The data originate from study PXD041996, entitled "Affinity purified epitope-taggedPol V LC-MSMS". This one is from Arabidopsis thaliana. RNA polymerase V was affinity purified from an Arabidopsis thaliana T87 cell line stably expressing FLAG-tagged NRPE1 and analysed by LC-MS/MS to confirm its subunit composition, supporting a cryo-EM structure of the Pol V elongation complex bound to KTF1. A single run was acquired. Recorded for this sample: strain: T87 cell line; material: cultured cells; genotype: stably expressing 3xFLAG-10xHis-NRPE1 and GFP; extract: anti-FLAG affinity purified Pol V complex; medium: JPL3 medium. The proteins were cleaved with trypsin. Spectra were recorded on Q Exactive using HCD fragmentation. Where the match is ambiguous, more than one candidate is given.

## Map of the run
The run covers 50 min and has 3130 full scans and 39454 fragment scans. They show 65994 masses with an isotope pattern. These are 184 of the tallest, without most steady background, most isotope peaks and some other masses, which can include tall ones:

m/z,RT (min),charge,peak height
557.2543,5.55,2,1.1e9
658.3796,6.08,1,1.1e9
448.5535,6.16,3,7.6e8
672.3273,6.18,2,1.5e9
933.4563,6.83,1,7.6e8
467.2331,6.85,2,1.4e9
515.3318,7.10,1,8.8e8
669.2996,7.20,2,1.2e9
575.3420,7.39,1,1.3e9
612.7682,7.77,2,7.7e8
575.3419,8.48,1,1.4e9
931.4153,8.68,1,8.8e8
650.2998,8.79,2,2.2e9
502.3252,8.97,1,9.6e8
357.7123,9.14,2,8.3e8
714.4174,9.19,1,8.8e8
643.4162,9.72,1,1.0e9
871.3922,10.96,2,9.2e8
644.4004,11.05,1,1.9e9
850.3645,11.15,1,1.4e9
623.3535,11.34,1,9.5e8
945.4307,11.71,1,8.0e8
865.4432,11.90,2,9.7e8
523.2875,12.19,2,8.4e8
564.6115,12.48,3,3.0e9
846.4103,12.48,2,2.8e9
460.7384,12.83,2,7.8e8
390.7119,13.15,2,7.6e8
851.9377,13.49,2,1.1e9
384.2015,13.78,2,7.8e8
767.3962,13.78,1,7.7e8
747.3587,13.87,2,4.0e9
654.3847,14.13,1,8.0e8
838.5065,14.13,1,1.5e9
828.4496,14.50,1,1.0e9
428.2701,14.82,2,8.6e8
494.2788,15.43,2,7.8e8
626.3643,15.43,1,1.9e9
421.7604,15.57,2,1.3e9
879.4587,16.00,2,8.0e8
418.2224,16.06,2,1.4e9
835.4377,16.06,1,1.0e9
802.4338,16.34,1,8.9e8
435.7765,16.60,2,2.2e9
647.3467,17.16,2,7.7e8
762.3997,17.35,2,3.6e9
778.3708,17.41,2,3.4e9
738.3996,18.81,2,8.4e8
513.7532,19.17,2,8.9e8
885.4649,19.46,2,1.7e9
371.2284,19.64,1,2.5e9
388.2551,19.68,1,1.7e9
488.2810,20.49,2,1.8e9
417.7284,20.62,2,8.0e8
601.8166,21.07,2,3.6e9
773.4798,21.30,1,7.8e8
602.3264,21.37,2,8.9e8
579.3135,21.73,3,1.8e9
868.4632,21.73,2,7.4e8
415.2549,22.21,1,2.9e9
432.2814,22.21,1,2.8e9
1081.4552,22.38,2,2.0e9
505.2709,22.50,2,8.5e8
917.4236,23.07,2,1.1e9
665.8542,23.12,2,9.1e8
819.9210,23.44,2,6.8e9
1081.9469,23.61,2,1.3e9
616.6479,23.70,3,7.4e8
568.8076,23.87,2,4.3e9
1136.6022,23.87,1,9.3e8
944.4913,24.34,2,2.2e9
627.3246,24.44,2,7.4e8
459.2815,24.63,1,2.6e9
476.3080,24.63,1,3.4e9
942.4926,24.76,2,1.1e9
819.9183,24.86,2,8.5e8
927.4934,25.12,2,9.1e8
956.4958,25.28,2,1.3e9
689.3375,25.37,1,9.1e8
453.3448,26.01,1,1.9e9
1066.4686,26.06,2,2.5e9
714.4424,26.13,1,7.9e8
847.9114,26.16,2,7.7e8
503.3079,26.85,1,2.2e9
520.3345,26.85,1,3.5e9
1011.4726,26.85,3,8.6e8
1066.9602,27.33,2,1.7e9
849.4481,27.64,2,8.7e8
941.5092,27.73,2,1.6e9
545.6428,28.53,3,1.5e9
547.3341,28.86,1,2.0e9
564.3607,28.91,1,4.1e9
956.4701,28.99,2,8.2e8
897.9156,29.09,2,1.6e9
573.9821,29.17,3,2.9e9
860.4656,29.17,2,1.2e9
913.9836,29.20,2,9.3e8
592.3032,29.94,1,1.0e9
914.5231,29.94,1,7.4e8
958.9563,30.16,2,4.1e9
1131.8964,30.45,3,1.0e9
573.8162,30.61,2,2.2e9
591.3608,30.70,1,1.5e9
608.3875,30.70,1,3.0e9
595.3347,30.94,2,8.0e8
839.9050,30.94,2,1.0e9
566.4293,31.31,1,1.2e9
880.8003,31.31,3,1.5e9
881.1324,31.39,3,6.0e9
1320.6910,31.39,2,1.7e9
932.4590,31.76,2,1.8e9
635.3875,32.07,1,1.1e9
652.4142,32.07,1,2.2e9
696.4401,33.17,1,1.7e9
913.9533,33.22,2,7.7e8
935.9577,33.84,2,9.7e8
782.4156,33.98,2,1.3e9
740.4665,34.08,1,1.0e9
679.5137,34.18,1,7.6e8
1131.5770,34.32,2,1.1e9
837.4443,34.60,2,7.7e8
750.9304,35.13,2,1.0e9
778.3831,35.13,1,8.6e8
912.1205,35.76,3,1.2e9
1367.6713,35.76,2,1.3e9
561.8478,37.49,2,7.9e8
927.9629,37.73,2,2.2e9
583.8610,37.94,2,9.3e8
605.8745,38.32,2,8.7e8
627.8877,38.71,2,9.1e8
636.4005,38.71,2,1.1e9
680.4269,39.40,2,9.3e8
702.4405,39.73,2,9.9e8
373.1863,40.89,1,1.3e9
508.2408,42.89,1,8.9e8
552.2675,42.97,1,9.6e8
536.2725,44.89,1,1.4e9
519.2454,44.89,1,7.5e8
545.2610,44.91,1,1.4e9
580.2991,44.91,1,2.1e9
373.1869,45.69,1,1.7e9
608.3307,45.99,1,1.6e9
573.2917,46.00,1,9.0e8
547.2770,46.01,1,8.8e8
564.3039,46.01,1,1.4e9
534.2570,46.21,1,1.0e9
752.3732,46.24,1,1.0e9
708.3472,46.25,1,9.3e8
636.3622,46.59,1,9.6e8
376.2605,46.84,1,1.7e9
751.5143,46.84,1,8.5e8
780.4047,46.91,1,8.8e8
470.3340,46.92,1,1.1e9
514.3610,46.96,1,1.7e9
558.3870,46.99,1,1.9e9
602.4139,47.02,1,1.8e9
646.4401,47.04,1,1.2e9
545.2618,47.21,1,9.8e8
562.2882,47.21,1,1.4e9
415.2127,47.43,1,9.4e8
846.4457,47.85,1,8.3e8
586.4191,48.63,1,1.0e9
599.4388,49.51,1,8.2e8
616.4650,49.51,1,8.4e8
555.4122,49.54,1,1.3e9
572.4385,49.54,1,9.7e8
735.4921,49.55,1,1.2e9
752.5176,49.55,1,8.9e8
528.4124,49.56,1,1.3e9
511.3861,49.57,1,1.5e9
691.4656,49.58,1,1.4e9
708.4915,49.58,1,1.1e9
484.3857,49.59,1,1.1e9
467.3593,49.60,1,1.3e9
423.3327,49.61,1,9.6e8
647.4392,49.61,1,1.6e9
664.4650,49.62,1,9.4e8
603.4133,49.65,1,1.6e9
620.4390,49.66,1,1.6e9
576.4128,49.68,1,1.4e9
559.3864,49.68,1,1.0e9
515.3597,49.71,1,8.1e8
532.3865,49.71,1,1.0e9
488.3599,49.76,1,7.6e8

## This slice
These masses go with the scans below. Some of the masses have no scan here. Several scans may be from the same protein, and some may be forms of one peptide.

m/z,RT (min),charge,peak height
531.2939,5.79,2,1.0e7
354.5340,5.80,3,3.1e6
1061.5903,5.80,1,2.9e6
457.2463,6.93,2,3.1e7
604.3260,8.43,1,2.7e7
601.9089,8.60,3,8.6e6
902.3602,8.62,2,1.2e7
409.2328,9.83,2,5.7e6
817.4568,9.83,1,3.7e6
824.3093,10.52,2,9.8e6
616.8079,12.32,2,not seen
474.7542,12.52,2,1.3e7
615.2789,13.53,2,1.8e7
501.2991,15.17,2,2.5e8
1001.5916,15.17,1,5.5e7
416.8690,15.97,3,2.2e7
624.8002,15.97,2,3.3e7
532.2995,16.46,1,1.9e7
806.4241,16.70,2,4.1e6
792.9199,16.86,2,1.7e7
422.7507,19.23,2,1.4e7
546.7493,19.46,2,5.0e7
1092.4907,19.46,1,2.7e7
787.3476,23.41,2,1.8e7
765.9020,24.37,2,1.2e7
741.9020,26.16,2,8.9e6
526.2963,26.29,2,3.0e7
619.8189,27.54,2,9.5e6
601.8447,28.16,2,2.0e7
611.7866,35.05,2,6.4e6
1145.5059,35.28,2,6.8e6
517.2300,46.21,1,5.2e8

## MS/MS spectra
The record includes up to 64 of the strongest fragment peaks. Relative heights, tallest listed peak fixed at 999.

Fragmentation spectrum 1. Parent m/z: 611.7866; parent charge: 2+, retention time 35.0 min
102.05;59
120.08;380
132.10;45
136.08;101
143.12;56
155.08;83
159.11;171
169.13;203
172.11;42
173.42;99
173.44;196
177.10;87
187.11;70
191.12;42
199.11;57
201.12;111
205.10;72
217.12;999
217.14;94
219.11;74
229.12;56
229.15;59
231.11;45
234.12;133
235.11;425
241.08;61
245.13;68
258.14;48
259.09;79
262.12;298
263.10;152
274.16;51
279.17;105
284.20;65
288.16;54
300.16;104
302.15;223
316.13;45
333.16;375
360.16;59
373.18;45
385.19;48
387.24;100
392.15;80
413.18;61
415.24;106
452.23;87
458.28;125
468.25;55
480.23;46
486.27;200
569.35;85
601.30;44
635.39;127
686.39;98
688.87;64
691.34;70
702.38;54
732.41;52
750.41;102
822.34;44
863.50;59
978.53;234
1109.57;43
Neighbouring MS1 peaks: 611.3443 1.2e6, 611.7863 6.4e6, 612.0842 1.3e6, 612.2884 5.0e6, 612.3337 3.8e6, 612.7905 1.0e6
Possible identities:
  DFEEPGFLAPT - confident, 99%
Interpreted peaks:
217.12	y2
235.11	a2
120.08	immonium F
302.15	int. PGF
486.27	int. PGFLA
263.10	b2
415.24	int. PGFL
392.15	b3
102.05	y1-H2O
199.11	y2-H2O
288.16	y3
702.38	y7
822.34	b7

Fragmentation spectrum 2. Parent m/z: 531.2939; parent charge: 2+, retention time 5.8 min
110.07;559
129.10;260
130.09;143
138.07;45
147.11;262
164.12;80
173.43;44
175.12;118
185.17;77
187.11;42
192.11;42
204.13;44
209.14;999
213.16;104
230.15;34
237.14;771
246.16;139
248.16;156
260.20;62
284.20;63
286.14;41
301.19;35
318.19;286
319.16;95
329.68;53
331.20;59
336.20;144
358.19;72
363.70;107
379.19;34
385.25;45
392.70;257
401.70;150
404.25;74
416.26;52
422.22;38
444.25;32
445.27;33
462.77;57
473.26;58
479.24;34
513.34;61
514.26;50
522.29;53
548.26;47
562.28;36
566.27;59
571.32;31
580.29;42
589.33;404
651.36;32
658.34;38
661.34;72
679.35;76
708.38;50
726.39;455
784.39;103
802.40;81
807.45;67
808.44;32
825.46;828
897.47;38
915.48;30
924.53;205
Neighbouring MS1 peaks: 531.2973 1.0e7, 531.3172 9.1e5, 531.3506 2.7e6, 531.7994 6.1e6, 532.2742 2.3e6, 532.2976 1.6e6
Possible identities:
  HVVHGQGSIK - probable, 90%
Interpreted peaks:
209.14	a2
825.46	y8
237.14	b2
110.07	immonium H
726.39	y7
589.33	y6
318.19	b3-H2O
147.11	y1
129.10	y1-H2O
392.70	b8-H2O++
924.53	y9
401.70	b8++
336.20	b3
130.09	y1-NH3
363.70	y7++
784.39	b8-H2O
802.40	b8
404.25	y4
358.19	b7++
807.45	y8-H2O
260.20	y2
473.26	b4
462.77	y9++
329.68	b6++
522.29	p-H2O++
708.38	y7-H2O
422.22	int. VHGQ
658.34	b6
897.47	b9-H2O
445.27	a4
808.44	y8-NH3
571.32	y6-H2O
915.48	b9

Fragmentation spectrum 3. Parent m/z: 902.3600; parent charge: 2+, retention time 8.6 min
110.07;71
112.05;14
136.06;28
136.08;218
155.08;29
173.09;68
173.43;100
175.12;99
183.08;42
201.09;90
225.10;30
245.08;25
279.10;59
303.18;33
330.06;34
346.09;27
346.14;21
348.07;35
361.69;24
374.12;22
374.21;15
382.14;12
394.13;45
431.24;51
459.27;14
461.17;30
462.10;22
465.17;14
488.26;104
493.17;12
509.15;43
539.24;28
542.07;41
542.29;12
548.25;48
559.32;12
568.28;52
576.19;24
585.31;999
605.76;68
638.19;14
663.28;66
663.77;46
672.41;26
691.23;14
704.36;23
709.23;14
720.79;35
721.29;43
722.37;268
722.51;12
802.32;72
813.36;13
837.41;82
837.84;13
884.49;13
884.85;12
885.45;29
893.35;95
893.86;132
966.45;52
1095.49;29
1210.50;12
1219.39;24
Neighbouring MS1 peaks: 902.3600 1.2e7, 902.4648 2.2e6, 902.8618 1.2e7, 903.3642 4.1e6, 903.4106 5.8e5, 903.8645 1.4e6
Possible identities:
  EAYDDDEEDHPGGAQR - confident, 99%
Interpreted peaks:
585.31	y6
722.37	y7
136.08	immonium Y
893.86	p-NH3++
488.26	y5
175.12	y1
893.35	p-H2O++
201.09	b2
837.41	y8
802.32	y14++
110.07	immonium H
173.09	a2
605.76	y11++
663.28	y12++
279.10	int. YD
966.45	y9
568.28	y6-NH3
431.24	y4
548.25	y10++
394.13	int. YDD
721.29	y13++ isotope
509.15	int. YDDD
183.08	b2-H2O
720.79	y13++
303.18	y2
461.17	b4-H2O
1095.49	y10
155.08	int. PG
539.24	y10-H2O++
346.09	int. DDD
245.08	int. DE
576.19	b5-H2O
1219.39	b10
374.12	int. DEE
346.14	b3-H2O
374.21	y3
709.23	b6
691.23	b6-H2O
837.84	y15++
1210.50	y11
382.14	int. EDH

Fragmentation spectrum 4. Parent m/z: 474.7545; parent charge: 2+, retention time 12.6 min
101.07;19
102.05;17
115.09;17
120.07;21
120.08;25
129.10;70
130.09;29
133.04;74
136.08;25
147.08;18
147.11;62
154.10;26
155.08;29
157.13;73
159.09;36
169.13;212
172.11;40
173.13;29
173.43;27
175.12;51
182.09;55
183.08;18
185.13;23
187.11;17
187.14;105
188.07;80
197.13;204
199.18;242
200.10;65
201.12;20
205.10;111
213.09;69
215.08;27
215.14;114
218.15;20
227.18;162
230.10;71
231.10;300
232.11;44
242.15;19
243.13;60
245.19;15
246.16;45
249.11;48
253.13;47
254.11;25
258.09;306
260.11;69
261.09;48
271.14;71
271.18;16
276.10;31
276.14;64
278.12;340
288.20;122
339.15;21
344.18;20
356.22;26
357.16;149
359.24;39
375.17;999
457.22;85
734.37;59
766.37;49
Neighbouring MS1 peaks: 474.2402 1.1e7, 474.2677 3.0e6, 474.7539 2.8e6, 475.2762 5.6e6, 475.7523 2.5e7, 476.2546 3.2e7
Possible identities:
  TLTETDIR - unlikely, 35%
  other - likely, 65%
Interpreted peaks:
197.13	b2-H2O
288.20	y2
215.14	b2
187.14	a2
734.37	y6
175.12	y1
102.05	immonium E
271.18	y2-NH3

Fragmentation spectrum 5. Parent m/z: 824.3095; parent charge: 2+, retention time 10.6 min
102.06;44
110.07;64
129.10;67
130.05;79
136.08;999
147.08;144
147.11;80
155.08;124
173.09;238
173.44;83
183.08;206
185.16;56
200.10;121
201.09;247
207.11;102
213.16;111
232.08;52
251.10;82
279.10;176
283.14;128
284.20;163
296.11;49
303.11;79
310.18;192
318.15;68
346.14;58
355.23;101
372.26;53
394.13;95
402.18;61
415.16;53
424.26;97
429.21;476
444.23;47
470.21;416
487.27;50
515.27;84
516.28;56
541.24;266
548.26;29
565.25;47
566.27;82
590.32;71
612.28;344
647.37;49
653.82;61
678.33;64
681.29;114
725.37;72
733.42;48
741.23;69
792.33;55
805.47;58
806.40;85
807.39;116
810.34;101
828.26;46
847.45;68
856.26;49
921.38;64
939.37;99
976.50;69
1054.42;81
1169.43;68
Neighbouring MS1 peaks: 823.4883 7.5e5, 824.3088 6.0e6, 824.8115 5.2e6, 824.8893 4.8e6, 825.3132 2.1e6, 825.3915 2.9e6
Against scan 3, the neutral mass is about 156.10 Da lighter. The peaks in common include scan 3's b2. Shifted by that mass: that scan's y2 to 147.08 (y1 here), y6 to 429.21 (y5 here), y7 to 566.27 (y6 here), y8 to 681.29 (y7 here), y9 to 810.34 (y8 here).
Possible identities:
  EAYDDDEEDHPGGAQ - confident, 99%
Interpreted peaks:
136.08	immonium Y
429.21	y5
201.09	b2
173.09	a2
183.08	b2-H2O
279.10	int. YD
147.08	y1
283.14	int. PGGA
155.08	int. PG
200.10	y2-H2O
681.29	y7
810.34	y8
939.37	y9
394.13	int. YDD
566.27	y6
251.10	int. YD-CO
1054.42	y10
130.05	y1-NH3
1169.43	y11
921.38	y9-H2O
110.07	immonium H
346.14	b3-H2O
792.33	y8-H2O
102.06	a1

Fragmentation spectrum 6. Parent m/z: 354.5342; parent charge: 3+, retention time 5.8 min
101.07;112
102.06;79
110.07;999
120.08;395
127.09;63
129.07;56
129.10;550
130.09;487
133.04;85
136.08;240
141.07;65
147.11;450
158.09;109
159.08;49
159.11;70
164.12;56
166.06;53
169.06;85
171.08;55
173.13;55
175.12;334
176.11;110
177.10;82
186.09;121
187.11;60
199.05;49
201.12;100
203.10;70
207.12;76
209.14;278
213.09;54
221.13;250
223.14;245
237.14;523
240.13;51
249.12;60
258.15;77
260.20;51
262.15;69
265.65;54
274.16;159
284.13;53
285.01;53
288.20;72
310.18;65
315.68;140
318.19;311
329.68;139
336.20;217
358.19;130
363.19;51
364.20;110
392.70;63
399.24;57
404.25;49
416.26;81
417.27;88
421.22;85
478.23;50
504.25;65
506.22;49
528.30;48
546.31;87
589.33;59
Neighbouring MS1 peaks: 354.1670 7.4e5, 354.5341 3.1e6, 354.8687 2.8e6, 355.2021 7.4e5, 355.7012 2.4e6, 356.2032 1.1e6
The same neutral mass as scan 2, in a different charge state and at about the same time. The peaks in common include that scan's b2, b3, b6++, b7++, y1, y2, y4 and y6.
Possible identities:
  HVVHGQGSIK - confident, 99%
Interpreted peaks:
110.07	immonium H
129.10	y1-H2O
237.14	b2
130.09	y1-NH3
147.11	y1
318.19	b3-H2O
209.14	a2
336.20	b3
329.68	b6++
358.19	b7++
186.09	int. GQ
101.07	immonium Q
158.09	int. GQ-CO
201.12	int. SI
258.15	y5-NH3++
392.70	b8-H2O++
589.33	y6
173.13	int. SI-CO
265.65	b5++
260.20	y2
404.25	y4

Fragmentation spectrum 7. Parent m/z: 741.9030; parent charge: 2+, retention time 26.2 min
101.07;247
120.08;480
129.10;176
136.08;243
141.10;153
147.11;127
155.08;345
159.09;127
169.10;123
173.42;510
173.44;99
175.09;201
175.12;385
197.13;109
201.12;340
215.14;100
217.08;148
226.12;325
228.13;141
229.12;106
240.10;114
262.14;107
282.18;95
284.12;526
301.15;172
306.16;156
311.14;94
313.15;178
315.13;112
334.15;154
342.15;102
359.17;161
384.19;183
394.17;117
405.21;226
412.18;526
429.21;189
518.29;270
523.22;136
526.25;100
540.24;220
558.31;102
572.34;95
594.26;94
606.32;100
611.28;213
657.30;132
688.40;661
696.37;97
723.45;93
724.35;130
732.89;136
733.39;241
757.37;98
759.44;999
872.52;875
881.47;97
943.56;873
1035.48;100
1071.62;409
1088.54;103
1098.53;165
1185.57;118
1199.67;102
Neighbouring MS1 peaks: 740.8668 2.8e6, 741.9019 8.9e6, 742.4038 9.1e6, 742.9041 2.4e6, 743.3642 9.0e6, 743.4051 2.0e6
Possible identities:
  PGEQQALAGIITER - confident, 99%
Interpreted peaks:
759.44	y7
872.52	y8
943.56	y9
688.40	y6
284.12	b3
412.18	b4
1071.62	y10
175.12	y1
155.08	b2
518.29	y4
101.07	immonium Q
733.39	p-NH3++
405.21	y3
540.24	b5
611.28	b6
384.19	a4
523.22	b5-NH3
394.17	b4-H2O
315.13	int. GEQ
197.13	int. IT-H2O
1199.67	y11
215.14	int. IT
594.26	b6-NH3

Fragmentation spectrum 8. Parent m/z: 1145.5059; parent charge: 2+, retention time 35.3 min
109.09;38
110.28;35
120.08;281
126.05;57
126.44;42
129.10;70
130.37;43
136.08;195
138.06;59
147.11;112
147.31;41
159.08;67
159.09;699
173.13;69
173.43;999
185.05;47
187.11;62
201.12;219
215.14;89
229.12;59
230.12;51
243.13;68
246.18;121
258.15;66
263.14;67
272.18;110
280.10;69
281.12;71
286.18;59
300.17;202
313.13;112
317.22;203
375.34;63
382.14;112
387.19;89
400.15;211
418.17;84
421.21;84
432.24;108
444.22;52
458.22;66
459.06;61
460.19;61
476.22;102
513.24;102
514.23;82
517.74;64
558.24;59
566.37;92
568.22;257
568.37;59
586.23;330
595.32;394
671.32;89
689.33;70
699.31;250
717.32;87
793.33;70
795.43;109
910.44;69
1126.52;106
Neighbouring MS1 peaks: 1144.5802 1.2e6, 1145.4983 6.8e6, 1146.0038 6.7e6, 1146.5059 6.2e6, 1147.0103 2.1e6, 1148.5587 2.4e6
Possible identities:
  SADGSWLWC[+57.0215]TTDDTVYDAVK - confident, 99%
Interpreted peaks:
159.09	immonium W
595.32	y5
586.23	b6-H2O
699.31	b7-H2O
400.15	b5-H2O
317.22	y3
136.08	immonium Y
246.18	y2
147.11	y1
795.43	y7
432.24	y4
1126.52	y10
717.32	b7
689.33	a7
129.10	y1-H2O
910.44	y8
159.08	b2

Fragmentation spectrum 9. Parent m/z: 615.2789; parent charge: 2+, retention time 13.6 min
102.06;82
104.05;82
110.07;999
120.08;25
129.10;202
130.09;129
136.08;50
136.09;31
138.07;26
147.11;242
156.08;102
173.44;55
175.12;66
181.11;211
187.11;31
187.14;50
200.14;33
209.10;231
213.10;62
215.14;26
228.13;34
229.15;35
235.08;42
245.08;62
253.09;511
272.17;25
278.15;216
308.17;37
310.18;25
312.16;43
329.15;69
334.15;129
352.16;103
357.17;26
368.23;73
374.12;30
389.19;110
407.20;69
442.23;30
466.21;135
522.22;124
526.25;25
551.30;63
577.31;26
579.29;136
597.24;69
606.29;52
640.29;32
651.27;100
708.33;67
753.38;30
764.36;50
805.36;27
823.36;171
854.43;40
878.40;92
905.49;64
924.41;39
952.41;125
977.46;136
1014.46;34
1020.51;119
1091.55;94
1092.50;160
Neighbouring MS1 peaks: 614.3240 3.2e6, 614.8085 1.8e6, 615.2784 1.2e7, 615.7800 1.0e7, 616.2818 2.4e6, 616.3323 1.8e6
Possible identities:
  HDVNIEDEMK - confident, 99%
Interpreted peaks:
110.07	immonium H
253.09	b2
147.11	y1
278.15	y2
129.10	y1-H2O
823.36	b7
1092.50	y9
579.29	b5
977.46	y8
466.21	b4
334.15	b3-H2O
130.09	y1-NH3
952.41	b8
522.22	y4
389.19	y3-H2O
352.16	b3
651.27	y5
878.40	y7
104.05	immonium M
102.06	immonium E
407.20	y3
329.15	int. DVN
708.33	b6
551.30	a5
245.08	int. ED
764.36	y6
235.08	b2-H2O
924.41	a8
228.13	int. NI
200.14	int. NI-CO
442.23	int. DVNI
374.12	int. EDE

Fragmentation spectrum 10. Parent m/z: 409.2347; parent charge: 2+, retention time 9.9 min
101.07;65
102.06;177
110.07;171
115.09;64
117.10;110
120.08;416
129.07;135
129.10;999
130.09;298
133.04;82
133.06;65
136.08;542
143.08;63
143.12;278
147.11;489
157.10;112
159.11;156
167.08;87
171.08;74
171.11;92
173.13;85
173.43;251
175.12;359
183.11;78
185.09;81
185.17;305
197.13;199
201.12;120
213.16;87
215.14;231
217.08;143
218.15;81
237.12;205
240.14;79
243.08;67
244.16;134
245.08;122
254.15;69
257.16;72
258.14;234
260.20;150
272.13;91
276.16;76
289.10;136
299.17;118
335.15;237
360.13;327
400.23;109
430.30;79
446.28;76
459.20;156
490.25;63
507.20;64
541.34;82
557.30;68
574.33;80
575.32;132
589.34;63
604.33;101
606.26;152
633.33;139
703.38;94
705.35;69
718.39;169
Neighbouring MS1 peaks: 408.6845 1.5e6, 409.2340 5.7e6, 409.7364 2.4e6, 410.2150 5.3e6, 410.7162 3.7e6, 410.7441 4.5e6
Possible identities:
  VC[+57.0215]QAVLK - probable, 85%
  other - unlikely, 15%
Interpreted peaks:
129.10	y1-H2O
147.11	y1
130.09	y1-NH3
718.39	y6
459.20	b4
260.20	y2
400.23	p-H2O++
133.04	immonium C(cam)
541.34	y5-NH3
430.30	y4
101.07	immonium Q

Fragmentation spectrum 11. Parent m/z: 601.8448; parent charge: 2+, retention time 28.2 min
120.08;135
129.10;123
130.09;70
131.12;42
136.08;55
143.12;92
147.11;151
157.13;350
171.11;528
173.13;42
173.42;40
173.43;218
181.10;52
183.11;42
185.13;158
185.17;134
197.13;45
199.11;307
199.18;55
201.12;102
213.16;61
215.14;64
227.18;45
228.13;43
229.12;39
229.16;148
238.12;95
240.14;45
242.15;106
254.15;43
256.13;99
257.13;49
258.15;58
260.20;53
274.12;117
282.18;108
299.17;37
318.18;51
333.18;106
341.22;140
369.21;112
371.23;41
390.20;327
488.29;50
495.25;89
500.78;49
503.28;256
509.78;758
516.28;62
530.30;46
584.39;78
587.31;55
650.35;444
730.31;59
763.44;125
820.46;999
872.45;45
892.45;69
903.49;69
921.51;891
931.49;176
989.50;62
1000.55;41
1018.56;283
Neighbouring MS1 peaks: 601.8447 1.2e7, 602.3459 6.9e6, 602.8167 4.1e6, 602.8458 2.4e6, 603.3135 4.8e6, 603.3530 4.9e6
Possible identities:
  LAPTGLFLGGEK - confident, 99%
Interpreted peaks:
820.46	y8
921.51	y9
509.78	y10++
171.11	int. GL
650.35	y6
157.13	a2
390.20	y4
199.11	int. PT
1018.56	y10
503.28	y5
185.13	b2
147.11	y1
120.08	immonium F
763.44	y7
129.10	y1-H2O
369.21	int. PTGL
282.18	b3
333.18	y3
256.13	int. PTG
238.12	int. PTG-H2O
143.12	int. GL-CO
130.09	y1-NH3
903.49	y9-H2O
516.28	int. PTGLF
258.15	y2-H2O
181.10	int. PT-H2O
318.18	int. GLF
500.78	y10-H2O++
228.13	int. LGG
1000.55	y10-H2O

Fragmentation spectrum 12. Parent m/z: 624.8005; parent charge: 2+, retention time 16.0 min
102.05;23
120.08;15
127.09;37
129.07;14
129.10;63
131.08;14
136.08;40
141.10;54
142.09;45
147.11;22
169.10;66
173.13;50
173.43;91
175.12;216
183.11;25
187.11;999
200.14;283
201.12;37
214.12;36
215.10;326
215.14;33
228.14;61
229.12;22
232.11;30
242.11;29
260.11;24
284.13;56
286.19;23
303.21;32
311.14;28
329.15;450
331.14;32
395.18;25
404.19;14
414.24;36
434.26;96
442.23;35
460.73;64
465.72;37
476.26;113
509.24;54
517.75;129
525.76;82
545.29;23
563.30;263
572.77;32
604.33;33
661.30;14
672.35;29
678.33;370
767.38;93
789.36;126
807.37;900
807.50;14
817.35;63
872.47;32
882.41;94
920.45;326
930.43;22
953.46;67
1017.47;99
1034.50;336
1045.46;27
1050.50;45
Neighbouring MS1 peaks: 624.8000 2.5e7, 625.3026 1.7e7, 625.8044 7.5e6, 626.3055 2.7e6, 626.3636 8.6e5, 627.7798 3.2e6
Possible identities:
  DVNIEDEMKR - confident, 99%
Interpreted peaks:
187.11	a2
807.37	y6
329.15	b3
678.33	y5
1034.50	y8
215.10	b2
920.45	y7
200.14	int. NI-CO
563.30	y4
175.12	y1
517.75	y8++
789.36	y6-H2O
1017.47	y8-NH3
434.26	y3
460.73	y7++
228.14	int. NI
509.24	y8-NH3++
214.12	int. VN
414.24	a4
442.23	b4
303.21	y2
311.14	b3-H2O
395.18	y6-H2O++
286.19	y2-NH3
545.29	y4-H2O
102.05	immonium E
404.19	y6++
661.30	y5-NH3

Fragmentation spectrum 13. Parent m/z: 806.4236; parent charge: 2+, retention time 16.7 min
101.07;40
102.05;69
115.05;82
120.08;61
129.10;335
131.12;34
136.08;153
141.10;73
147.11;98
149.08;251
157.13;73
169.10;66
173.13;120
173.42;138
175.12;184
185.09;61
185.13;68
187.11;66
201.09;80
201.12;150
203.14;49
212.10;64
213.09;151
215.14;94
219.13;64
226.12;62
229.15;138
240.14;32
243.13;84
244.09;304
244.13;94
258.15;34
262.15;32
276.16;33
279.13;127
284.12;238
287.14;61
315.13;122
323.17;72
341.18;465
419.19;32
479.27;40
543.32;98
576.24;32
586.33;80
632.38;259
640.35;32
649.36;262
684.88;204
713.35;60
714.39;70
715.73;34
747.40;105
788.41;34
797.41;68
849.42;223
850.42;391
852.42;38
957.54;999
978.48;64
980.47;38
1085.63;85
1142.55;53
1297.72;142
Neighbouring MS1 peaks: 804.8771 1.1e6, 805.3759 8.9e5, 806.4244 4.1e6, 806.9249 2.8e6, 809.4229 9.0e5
Possible identities:
  GGEAPDKPIDSAVLSR - confident, 99%
Interpreted peaks:
957.54	y9
341.18	int. PDK
244.09	b3
649.36	y12++
632.38	y6
284.12	int. APD
684.88	y13++
175.12	y1
1297.72	y12
315.13	b4
747.40	y7
543.32	y10++
1085.63	y10
115.05	b2
102.05	immonium E
797.41	p-H2O++
287.14	a4
479.27	y9++
980.47	b10
258.15	int. SAV
640.35	y12-H2O++
262.15	y2
240.14	int. SAV-H2O

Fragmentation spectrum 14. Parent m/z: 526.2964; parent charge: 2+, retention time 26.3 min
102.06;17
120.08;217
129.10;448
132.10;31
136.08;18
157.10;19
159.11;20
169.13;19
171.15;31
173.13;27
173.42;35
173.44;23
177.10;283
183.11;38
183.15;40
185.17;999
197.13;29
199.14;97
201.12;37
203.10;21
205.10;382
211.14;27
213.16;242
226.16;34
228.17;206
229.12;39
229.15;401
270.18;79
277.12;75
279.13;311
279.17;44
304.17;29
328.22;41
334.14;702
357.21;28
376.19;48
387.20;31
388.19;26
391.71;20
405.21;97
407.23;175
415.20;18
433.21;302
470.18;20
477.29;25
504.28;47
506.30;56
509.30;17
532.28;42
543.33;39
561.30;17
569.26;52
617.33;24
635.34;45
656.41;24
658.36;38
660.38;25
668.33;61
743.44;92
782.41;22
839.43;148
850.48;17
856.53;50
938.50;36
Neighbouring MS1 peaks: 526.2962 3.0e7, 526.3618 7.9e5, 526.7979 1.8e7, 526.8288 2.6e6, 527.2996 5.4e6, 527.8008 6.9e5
Possible identities:
  IVGFEVKPY - confident, 99%
Interpreted peaks:
185.17	a2
334.14	int. GFE
279.13	y2
433.21	int. VGFE
213.16	b2
120.08	immonium F
407.23	y3
839.43	y7
270.18	b3
506.30	y4
376.19	int. FEV
504.28	int. FEVK
635.34	y5
938.50	y8
304.17	int. VGF
357.21	int. EVK
617.33	y5-H2O
782.41	y6
391.71	y6++
136.08	immonium Y
102.06	immonium E

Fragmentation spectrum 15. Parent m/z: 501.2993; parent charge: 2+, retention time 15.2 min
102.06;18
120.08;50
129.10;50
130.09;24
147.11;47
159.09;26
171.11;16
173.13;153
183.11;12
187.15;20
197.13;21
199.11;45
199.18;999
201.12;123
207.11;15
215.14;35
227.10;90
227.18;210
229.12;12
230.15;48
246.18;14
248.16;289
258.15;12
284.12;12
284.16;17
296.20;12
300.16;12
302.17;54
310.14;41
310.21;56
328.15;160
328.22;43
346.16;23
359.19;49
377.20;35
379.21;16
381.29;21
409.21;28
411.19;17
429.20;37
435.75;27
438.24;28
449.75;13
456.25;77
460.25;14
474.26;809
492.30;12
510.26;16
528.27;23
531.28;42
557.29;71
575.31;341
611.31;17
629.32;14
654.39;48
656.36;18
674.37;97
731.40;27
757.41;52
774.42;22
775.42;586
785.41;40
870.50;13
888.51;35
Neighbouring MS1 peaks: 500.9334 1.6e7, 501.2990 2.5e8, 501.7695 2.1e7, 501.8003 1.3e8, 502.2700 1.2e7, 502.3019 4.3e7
Possible identities:
  LITVTPETK - confident, 99%
Interpreted peaks:
199.18	a2
474.26	y4
775.42	y7
575.31	y5
248.16	y2
227.18	b2
328.15	int. TPE
173.13	int. TV-CO
201.12	int. TV
674.37	y6
227.10	int. PE
456.25	y4-H2O
557.29	y5-H2O
310.21	b3-H2O
302.17	int. TVT
757.41	y7-H2O
129.10	y1-H2O
359.19	y3-H2O
230.15	y2-H2O
147.11	y1
199.11	int. TP
328.22	b3
310.14	int. TPE-H2O
429.20	int. TPET
888.51	y8
215.14	int. IT
377.20	y3
435.75	y8-H2O++
130.09	y1-NH3
197.13	int. IT-H2O
187.15	int. IT-CO
102.06	immonium E
656.36	y6-H2O
284.16	int. TVT-H2O
171.11	int. TP-CO
379.21	y7-H2O++
870.50	y8-H2O
183.11	int. TV-H2O
229.12	y4-NH3++

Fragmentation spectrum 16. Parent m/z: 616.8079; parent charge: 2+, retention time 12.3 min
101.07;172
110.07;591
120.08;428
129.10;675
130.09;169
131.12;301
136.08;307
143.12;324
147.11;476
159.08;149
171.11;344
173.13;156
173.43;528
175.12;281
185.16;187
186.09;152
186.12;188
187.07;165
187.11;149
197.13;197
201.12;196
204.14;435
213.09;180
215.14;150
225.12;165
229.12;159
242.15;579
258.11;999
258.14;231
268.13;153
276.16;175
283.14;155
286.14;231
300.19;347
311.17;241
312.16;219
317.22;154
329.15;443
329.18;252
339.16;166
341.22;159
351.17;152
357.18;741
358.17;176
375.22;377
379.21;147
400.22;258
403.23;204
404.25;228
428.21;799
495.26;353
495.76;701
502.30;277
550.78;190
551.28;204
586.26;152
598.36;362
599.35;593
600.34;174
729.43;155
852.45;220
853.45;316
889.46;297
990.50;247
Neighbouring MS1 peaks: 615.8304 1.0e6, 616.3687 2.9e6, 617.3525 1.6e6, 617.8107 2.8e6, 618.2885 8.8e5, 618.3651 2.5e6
Possible identities:
  TGGQC[+57.0215]NLVVER - probable, 85%
  other - unlikely, 15%
Interpreted peaks:
598.36	y5-NH3
889.46	y7
175.12	y1
502.30	y4
403.23	y3
101.07	immonium Q
729.43	y6
159.08	b2

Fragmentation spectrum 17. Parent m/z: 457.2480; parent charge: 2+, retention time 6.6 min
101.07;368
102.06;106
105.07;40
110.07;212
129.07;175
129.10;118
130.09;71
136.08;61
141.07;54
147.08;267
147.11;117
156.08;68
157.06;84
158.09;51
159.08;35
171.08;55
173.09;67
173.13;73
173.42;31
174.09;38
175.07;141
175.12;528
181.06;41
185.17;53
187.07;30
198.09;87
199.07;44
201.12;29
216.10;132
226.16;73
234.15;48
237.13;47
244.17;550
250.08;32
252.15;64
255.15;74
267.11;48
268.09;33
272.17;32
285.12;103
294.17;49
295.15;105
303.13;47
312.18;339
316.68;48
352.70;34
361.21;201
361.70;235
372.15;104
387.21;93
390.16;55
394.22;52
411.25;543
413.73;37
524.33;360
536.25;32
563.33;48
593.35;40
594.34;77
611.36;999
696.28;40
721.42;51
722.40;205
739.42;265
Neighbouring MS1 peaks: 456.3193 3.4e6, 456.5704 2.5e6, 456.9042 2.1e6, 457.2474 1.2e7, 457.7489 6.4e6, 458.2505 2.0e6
Possible identities:
  SSQKNPRP - probable, 95%
Interpreted peaks:
611.36	y5
101.07	immonium Q
147.08	a2
739.42	y6
361.70	y6-NH3++
722.40	y6-NH3
175.07	b2
285.12	b3-H2O
157.06	b2-H2O
594.34	y5-NH3
255.15	y2-NH3
303.13	b3
413.73	y7++
272.17	y2

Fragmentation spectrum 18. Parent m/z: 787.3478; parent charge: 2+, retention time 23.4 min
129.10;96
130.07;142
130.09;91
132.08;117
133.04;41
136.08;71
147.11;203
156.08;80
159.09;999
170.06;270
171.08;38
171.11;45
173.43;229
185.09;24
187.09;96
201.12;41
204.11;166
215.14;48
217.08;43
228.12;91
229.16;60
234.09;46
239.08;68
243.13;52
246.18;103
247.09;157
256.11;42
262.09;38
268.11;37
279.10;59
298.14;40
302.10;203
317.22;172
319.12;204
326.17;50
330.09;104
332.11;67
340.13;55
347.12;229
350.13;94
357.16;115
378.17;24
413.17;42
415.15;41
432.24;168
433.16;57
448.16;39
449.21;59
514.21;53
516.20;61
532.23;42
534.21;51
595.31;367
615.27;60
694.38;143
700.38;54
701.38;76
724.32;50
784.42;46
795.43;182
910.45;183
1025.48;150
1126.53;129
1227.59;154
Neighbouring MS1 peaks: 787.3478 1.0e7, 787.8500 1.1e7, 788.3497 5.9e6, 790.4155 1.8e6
Against scan 8, this peptide measures about 716.32 Da lighter. Shared peaks include that scan's y1, y2, y3, y4, y5, y7, y8 and y10.
Possible identities:
  WC[+57.0215]TTDDTVYDAVK - confident, 99%
Interpreted peaks:
159.09	immonium W
595.31	y5
347.12	b2
319.12	a2
147.11	y1
910.45	y8
795.43	y7
317.22	y3
432.24	y4
1025.48	y9
694.38	y6
1126.53	y10
246.18	y2
129.10	y1-H2O
350.13	int. YDA
130.09	y1-NH3
136.08	immonium Y
332.11	int. TDD
229.16	y2-NH3
449.21	int. VYDA
279.10	int. YD
433.16	int. TTDD
234.09	int. C[+57.0215]T-CO
171.11	int. AV
217.08	int. TD
201.12	int. TV
133.04	immonium C(cam)
448.16	b3
262.09	int. C[+57.0215]T
378.17	int. VYD

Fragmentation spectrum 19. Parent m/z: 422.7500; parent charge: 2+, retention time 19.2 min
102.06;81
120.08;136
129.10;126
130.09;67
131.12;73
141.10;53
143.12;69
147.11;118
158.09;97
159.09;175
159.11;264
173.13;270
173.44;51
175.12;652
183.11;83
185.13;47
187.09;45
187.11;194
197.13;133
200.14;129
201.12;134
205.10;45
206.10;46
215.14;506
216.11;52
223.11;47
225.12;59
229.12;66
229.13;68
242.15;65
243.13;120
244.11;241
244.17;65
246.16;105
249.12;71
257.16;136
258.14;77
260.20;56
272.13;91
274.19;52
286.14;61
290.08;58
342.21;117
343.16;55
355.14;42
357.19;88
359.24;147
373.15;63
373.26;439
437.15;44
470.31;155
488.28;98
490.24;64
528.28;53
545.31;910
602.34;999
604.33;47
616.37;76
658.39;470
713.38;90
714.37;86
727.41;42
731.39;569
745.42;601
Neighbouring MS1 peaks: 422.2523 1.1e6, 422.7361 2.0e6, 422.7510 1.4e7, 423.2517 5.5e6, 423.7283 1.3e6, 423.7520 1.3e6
Possible identities:
  VSIGDVVR - confident, 99%
Interpreted peaks:
545.31	y5
175.12	y1
745.42	y7
658.39	y6
373.26	y3
159.11	a2
187.11	b2
257.16	y2-NH3
488.28	y4
158.09	y1-NH3
272.13	int. GDV
258.14	int. SIG
286.14	int. IGD
528.28	y5-NH3
274.19	y2
727.41	y7-H2O

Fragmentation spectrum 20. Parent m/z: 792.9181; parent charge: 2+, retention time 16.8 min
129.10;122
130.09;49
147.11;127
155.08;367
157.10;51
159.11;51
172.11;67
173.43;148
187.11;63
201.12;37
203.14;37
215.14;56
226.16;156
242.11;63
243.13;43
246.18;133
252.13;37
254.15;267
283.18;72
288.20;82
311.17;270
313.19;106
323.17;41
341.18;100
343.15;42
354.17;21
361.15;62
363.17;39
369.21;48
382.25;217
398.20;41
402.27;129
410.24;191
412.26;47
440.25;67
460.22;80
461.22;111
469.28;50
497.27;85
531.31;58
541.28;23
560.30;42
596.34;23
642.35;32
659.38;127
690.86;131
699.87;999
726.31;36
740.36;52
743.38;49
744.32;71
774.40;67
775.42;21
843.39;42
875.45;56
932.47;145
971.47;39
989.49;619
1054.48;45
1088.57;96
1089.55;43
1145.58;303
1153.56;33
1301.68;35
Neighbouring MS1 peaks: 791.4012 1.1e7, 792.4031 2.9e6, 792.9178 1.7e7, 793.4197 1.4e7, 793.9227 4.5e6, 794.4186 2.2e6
Possible identities:
  VSPGVGVGGTDQEGVVK - confident, 99%
Interpreted peaks:
699.87	y15++
989.49	y10
155.08	int. PG
1145.58	y12
311.17	int. PGVG
254.15	int. PGV
410.24	int. PGVGV
932.47	y9
246.18	y2
690.86	y15-H2O++
402.27	y4
147.11	y1
659.38	y6
129.10	y1-H2O
313.19	a4
341.18	b4
1088.57	y11
497.27	b6
440.25	b5
774.40	y7
187.11	b2
242.11	int. SPG
531.31	y5
875.45	y8
157.10	int. GV
159.11	a2
743.38	y16++
130.09	y1-NH3
412.26	a5
323.17	b4-H2O
1301.68	y14
642.35	y6-NH3
596.34	b7

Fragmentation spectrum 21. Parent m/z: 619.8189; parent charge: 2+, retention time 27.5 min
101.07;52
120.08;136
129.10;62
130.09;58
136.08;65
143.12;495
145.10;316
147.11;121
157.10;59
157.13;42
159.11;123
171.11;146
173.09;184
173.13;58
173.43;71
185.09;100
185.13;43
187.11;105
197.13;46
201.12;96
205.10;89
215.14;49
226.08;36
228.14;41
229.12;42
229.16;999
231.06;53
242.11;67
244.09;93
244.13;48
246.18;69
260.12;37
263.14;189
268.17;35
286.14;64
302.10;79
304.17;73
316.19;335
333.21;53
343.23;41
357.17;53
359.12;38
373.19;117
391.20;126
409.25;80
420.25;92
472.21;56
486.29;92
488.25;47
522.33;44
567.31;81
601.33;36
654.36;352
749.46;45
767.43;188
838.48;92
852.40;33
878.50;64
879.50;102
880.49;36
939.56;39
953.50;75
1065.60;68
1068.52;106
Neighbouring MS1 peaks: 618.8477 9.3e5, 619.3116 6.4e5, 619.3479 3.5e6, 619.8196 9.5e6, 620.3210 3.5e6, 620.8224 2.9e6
Possible identities:
  GLDDAISFSSVK - confident, 99%
Interpreted peaks:
229.16	y2-NH3
143.12	a2
316.19	y3-NH3
767.43	y7
171.11	b2
120.08	immonium F
159.11	int. SV-CO
147.11	y1
1068.52	y10
187.11	int. SV
201.12	int. IS
420.25	y4
838.48	y8
567.31	y5
302.10	int. DDA
953.50	y9
246.18	y2
286.14	b3
129.10	y1-H2O
173.13	int. IS-CO
130.09	y1-NH3
472.21	b5
333.21	y3
231.06	int. DD
185.13	int. AI
157.13	int. AI-CO
229.12	int. LD

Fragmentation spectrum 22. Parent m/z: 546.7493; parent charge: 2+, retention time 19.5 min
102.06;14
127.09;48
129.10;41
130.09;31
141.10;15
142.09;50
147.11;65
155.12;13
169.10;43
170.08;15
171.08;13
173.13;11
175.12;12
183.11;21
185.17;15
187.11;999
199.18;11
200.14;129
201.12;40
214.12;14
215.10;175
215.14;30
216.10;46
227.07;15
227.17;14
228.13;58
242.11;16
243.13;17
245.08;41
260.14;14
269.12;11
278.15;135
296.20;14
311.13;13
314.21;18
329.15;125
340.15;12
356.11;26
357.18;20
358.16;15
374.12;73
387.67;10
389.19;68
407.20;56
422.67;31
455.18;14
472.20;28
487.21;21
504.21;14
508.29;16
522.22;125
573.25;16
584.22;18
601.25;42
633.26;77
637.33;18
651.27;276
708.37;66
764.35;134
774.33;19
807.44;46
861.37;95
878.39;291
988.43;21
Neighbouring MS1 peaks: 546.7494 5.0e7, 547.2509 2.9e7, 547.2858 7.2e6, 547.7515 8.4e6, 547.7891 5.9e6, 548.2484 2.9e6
Relative to scan 9, this peptide measures about 137.06 Da lighter. Shared peaks include scan 9's y1, y2, y3, y4, y5, y6 and y7. Moved by the same mass: that scan's b3 to 215.10 (b2 here), b4 to 329.15 (b3 here).
Possible identities:
  DVNIEDEMK - confident, 99%
Interpreted peaks:
187.11	a2
878.39	y7
651.27	y5
215.10	b2
278.15	y2
764.35	y6
200.14	int. NI-CO
329.15	b3
522.22	y4
861.37	y7-NH3
633.26	y5-H2O
374.12	int. EDE
389.19	y3-H2O
147.11	y1
228.13	int. NI
407.20	y3
129.10	y1-H2O
245.08	int. ED
130.09	y1-NH3
215.14	int. IE-CO
472.20	int. NIED
356.11	int. EDE-H2O
487.21	int. IEDE
357.18	int. NIE
243.13	int. IE
358.16	int. IED
227.07	int. ED-H2O
102.06	immonium E
214.12	int. VN
504.21	y4-H2O
260.14	y2-H2O
311.13	b3-H2O
340.15	int. IED-H2O

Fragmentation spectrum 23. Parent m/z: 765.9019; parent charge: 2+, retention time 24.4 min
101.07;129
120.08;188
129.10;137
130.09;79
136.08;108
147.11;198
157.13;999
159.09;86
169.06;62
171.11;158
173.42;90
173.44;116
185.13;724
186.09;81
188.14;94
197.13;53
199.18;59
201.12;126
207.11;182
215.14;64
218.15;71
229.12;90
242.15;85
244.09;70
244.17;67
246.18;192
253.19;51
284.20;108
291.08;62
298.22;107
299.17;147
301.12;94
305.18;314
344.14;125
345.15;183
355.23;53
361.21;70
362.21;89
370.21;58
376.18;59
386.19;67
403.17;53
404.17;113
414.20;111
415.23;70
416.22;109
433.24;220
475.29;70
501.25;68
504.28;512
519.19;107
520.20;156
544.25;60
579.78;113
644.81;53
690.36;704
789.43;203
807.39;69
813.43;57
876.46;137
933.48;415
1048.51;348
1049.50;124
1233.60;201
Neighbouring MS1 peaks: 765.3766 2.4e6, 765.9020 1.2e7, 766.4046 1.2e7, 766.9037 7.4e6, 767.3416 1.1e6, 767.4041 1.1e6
Possible identities:
  AILGQDGSVWAQSAK - confident, 99%
Interpreted peaks:
157.13	a2
185.13	b2
690.36	y6
504.28	y5
933.48	y9
1048.51	y10
305.18	y3
433.24	y4
789.43	y7
1233.60	y12
147.11	y1
171.11	int. LG
299.17	int. LGQ
876.46	y8
129.10	y1-H2O
101.07	immonium Q
201.12	y2-NH3
579.78	y11-H2O++
416.22	y4-NH3
284.20	int. ILG
298.22	b3
301.12	int. GQD
159.09	immonium W
186.09	int. GQ
130.09	y1-NH3
218.15	y2
244.09	int. QD
415.23	y4-H2O
386.19	int. WAQ
355.23	b4

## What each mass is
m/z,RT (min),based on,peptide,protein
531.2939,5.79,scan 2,HVVHGQGSIK,YMF19
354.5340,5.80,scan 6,HVVHGQGSIK,YMF19
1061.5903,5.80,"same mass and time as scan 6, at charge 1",HVVHGQGSIK,YMF19
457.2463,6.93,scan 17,SSQKNPRP,hypothetical protein (A0A7G2ESJ9)
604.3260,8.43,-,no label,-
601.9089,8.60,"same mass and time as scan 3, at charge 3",EAYDDDEEDHPGGAQR,ATJ2
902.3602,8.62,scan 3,EAYDDDEEDHPGGAQR,ATJ2
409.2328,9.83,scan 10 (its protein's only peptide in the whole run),VC[+57.0215]QAVLK,hypothetical protein (A0A384LIF6) (rests on one peptide)
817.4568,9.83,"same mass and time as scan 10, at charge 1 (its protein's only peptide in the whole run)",VC[+57.0215]QAVLK,hypothetical protein (A0A384LIF6) (rests on one peptide)
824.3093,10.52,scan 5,EAYDDDEEDHPGGAQ,ATJ2
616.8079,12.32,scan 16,TGGQC[+57.0215]NLVVER,PRF1 (or a close relative)
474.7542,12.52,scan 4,TLTETDIR (only a guess),"hypothetical protein (A0A7G2EZL9), if the peptide is right"
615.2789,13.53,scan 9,HDVNIEDEMK,ATJ2
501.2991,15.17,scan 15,LITVTPETK,chorismate mutase (A0A7G2FDR8)
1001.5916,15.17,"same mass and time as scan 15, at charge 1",LITVTPETK,chorismate mutase (A0A7G2FDR8)
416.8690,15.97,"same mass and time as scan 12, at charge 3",DVNIEDEMKR,ATJ2
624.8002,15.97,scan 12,DVNIEDEMKR,ATJ2
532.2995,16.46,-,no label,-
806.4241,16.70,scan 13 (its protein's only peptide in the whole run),GGEAPDKPIDSAVLSR,CPK21 (or a close relative) (rests on one peptide)
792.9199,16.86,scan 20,VSPGVGVGGTDQEGVVK,hypothetical protein (A0A7G2ESJ9)
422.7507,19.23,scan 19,VSIGDVVR,chorismate mutase (A0A7G2FDR8)
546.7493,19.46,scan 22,DVNIEDEMK,ATJ2
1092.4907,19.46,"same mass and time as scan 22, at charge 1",DVNIEDEMK,ATJ2
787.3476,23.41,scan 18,WC[+57.0215]TTDDTVYDAVK,chorismate mutase (A0A7G2FDR8)
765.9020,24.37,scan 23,AILGQDGSVWAQSAK,PRF1
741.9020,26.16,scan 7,PGEQQALAGIITER,chorismate mutase (A0A7G2FDR8)
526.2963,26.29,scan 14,IVGFEVKPY,chorismate mutase (A0A7G2FDR8) (or a close relative)
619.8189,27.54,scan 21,GLDDAISFSSVK,hypothetical protein (A0A7G2EZL9)
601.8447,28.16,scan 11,LAPTGLFLGGEK,PRF1 (or a close relative)
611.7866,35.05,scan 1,DFEEPGFLAPT,PRF1
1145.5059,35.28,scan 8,SADGSWLWC[+57.0215]TTDDTVYDAVK,chorismate mutase (A0A7G2FDR8)
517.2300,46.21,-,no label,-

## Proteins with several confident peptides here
- Scans 1, 11, 16 and 23: 4 peptides of Profilin-1 (PRF1, Q42449). These scans cover residues 24-38, 53-71 and 111-121 of its 131 residues. 2 of the peptides could also come from a close relative.
- Scans 3, 5, 9, 12 and 22: 5 peptides of Chaperone protein dnaJ 2 (ATJ2, P42825). These scans cover residues 381-391 and 398-413 of its 419 residues.
- Scans 7, 8, 14, 15, 18 and 19: 6 peptides of chorismate mutase (AT9943_LOCUS18837, A0A7G2FDR8). These scans cover residues 347-366, 381-394, 422-430, 458-465 and 689-697 of its 1133 residues. 1 of the peptides could also come from a close relative.
- Scans 17 and 20: 2 peptides of hypothetical protein (AT9943_LOCUS11890, A0A7G2ESJ9). These scans cover residues 382-389 and 536-552 of its 1388 residues.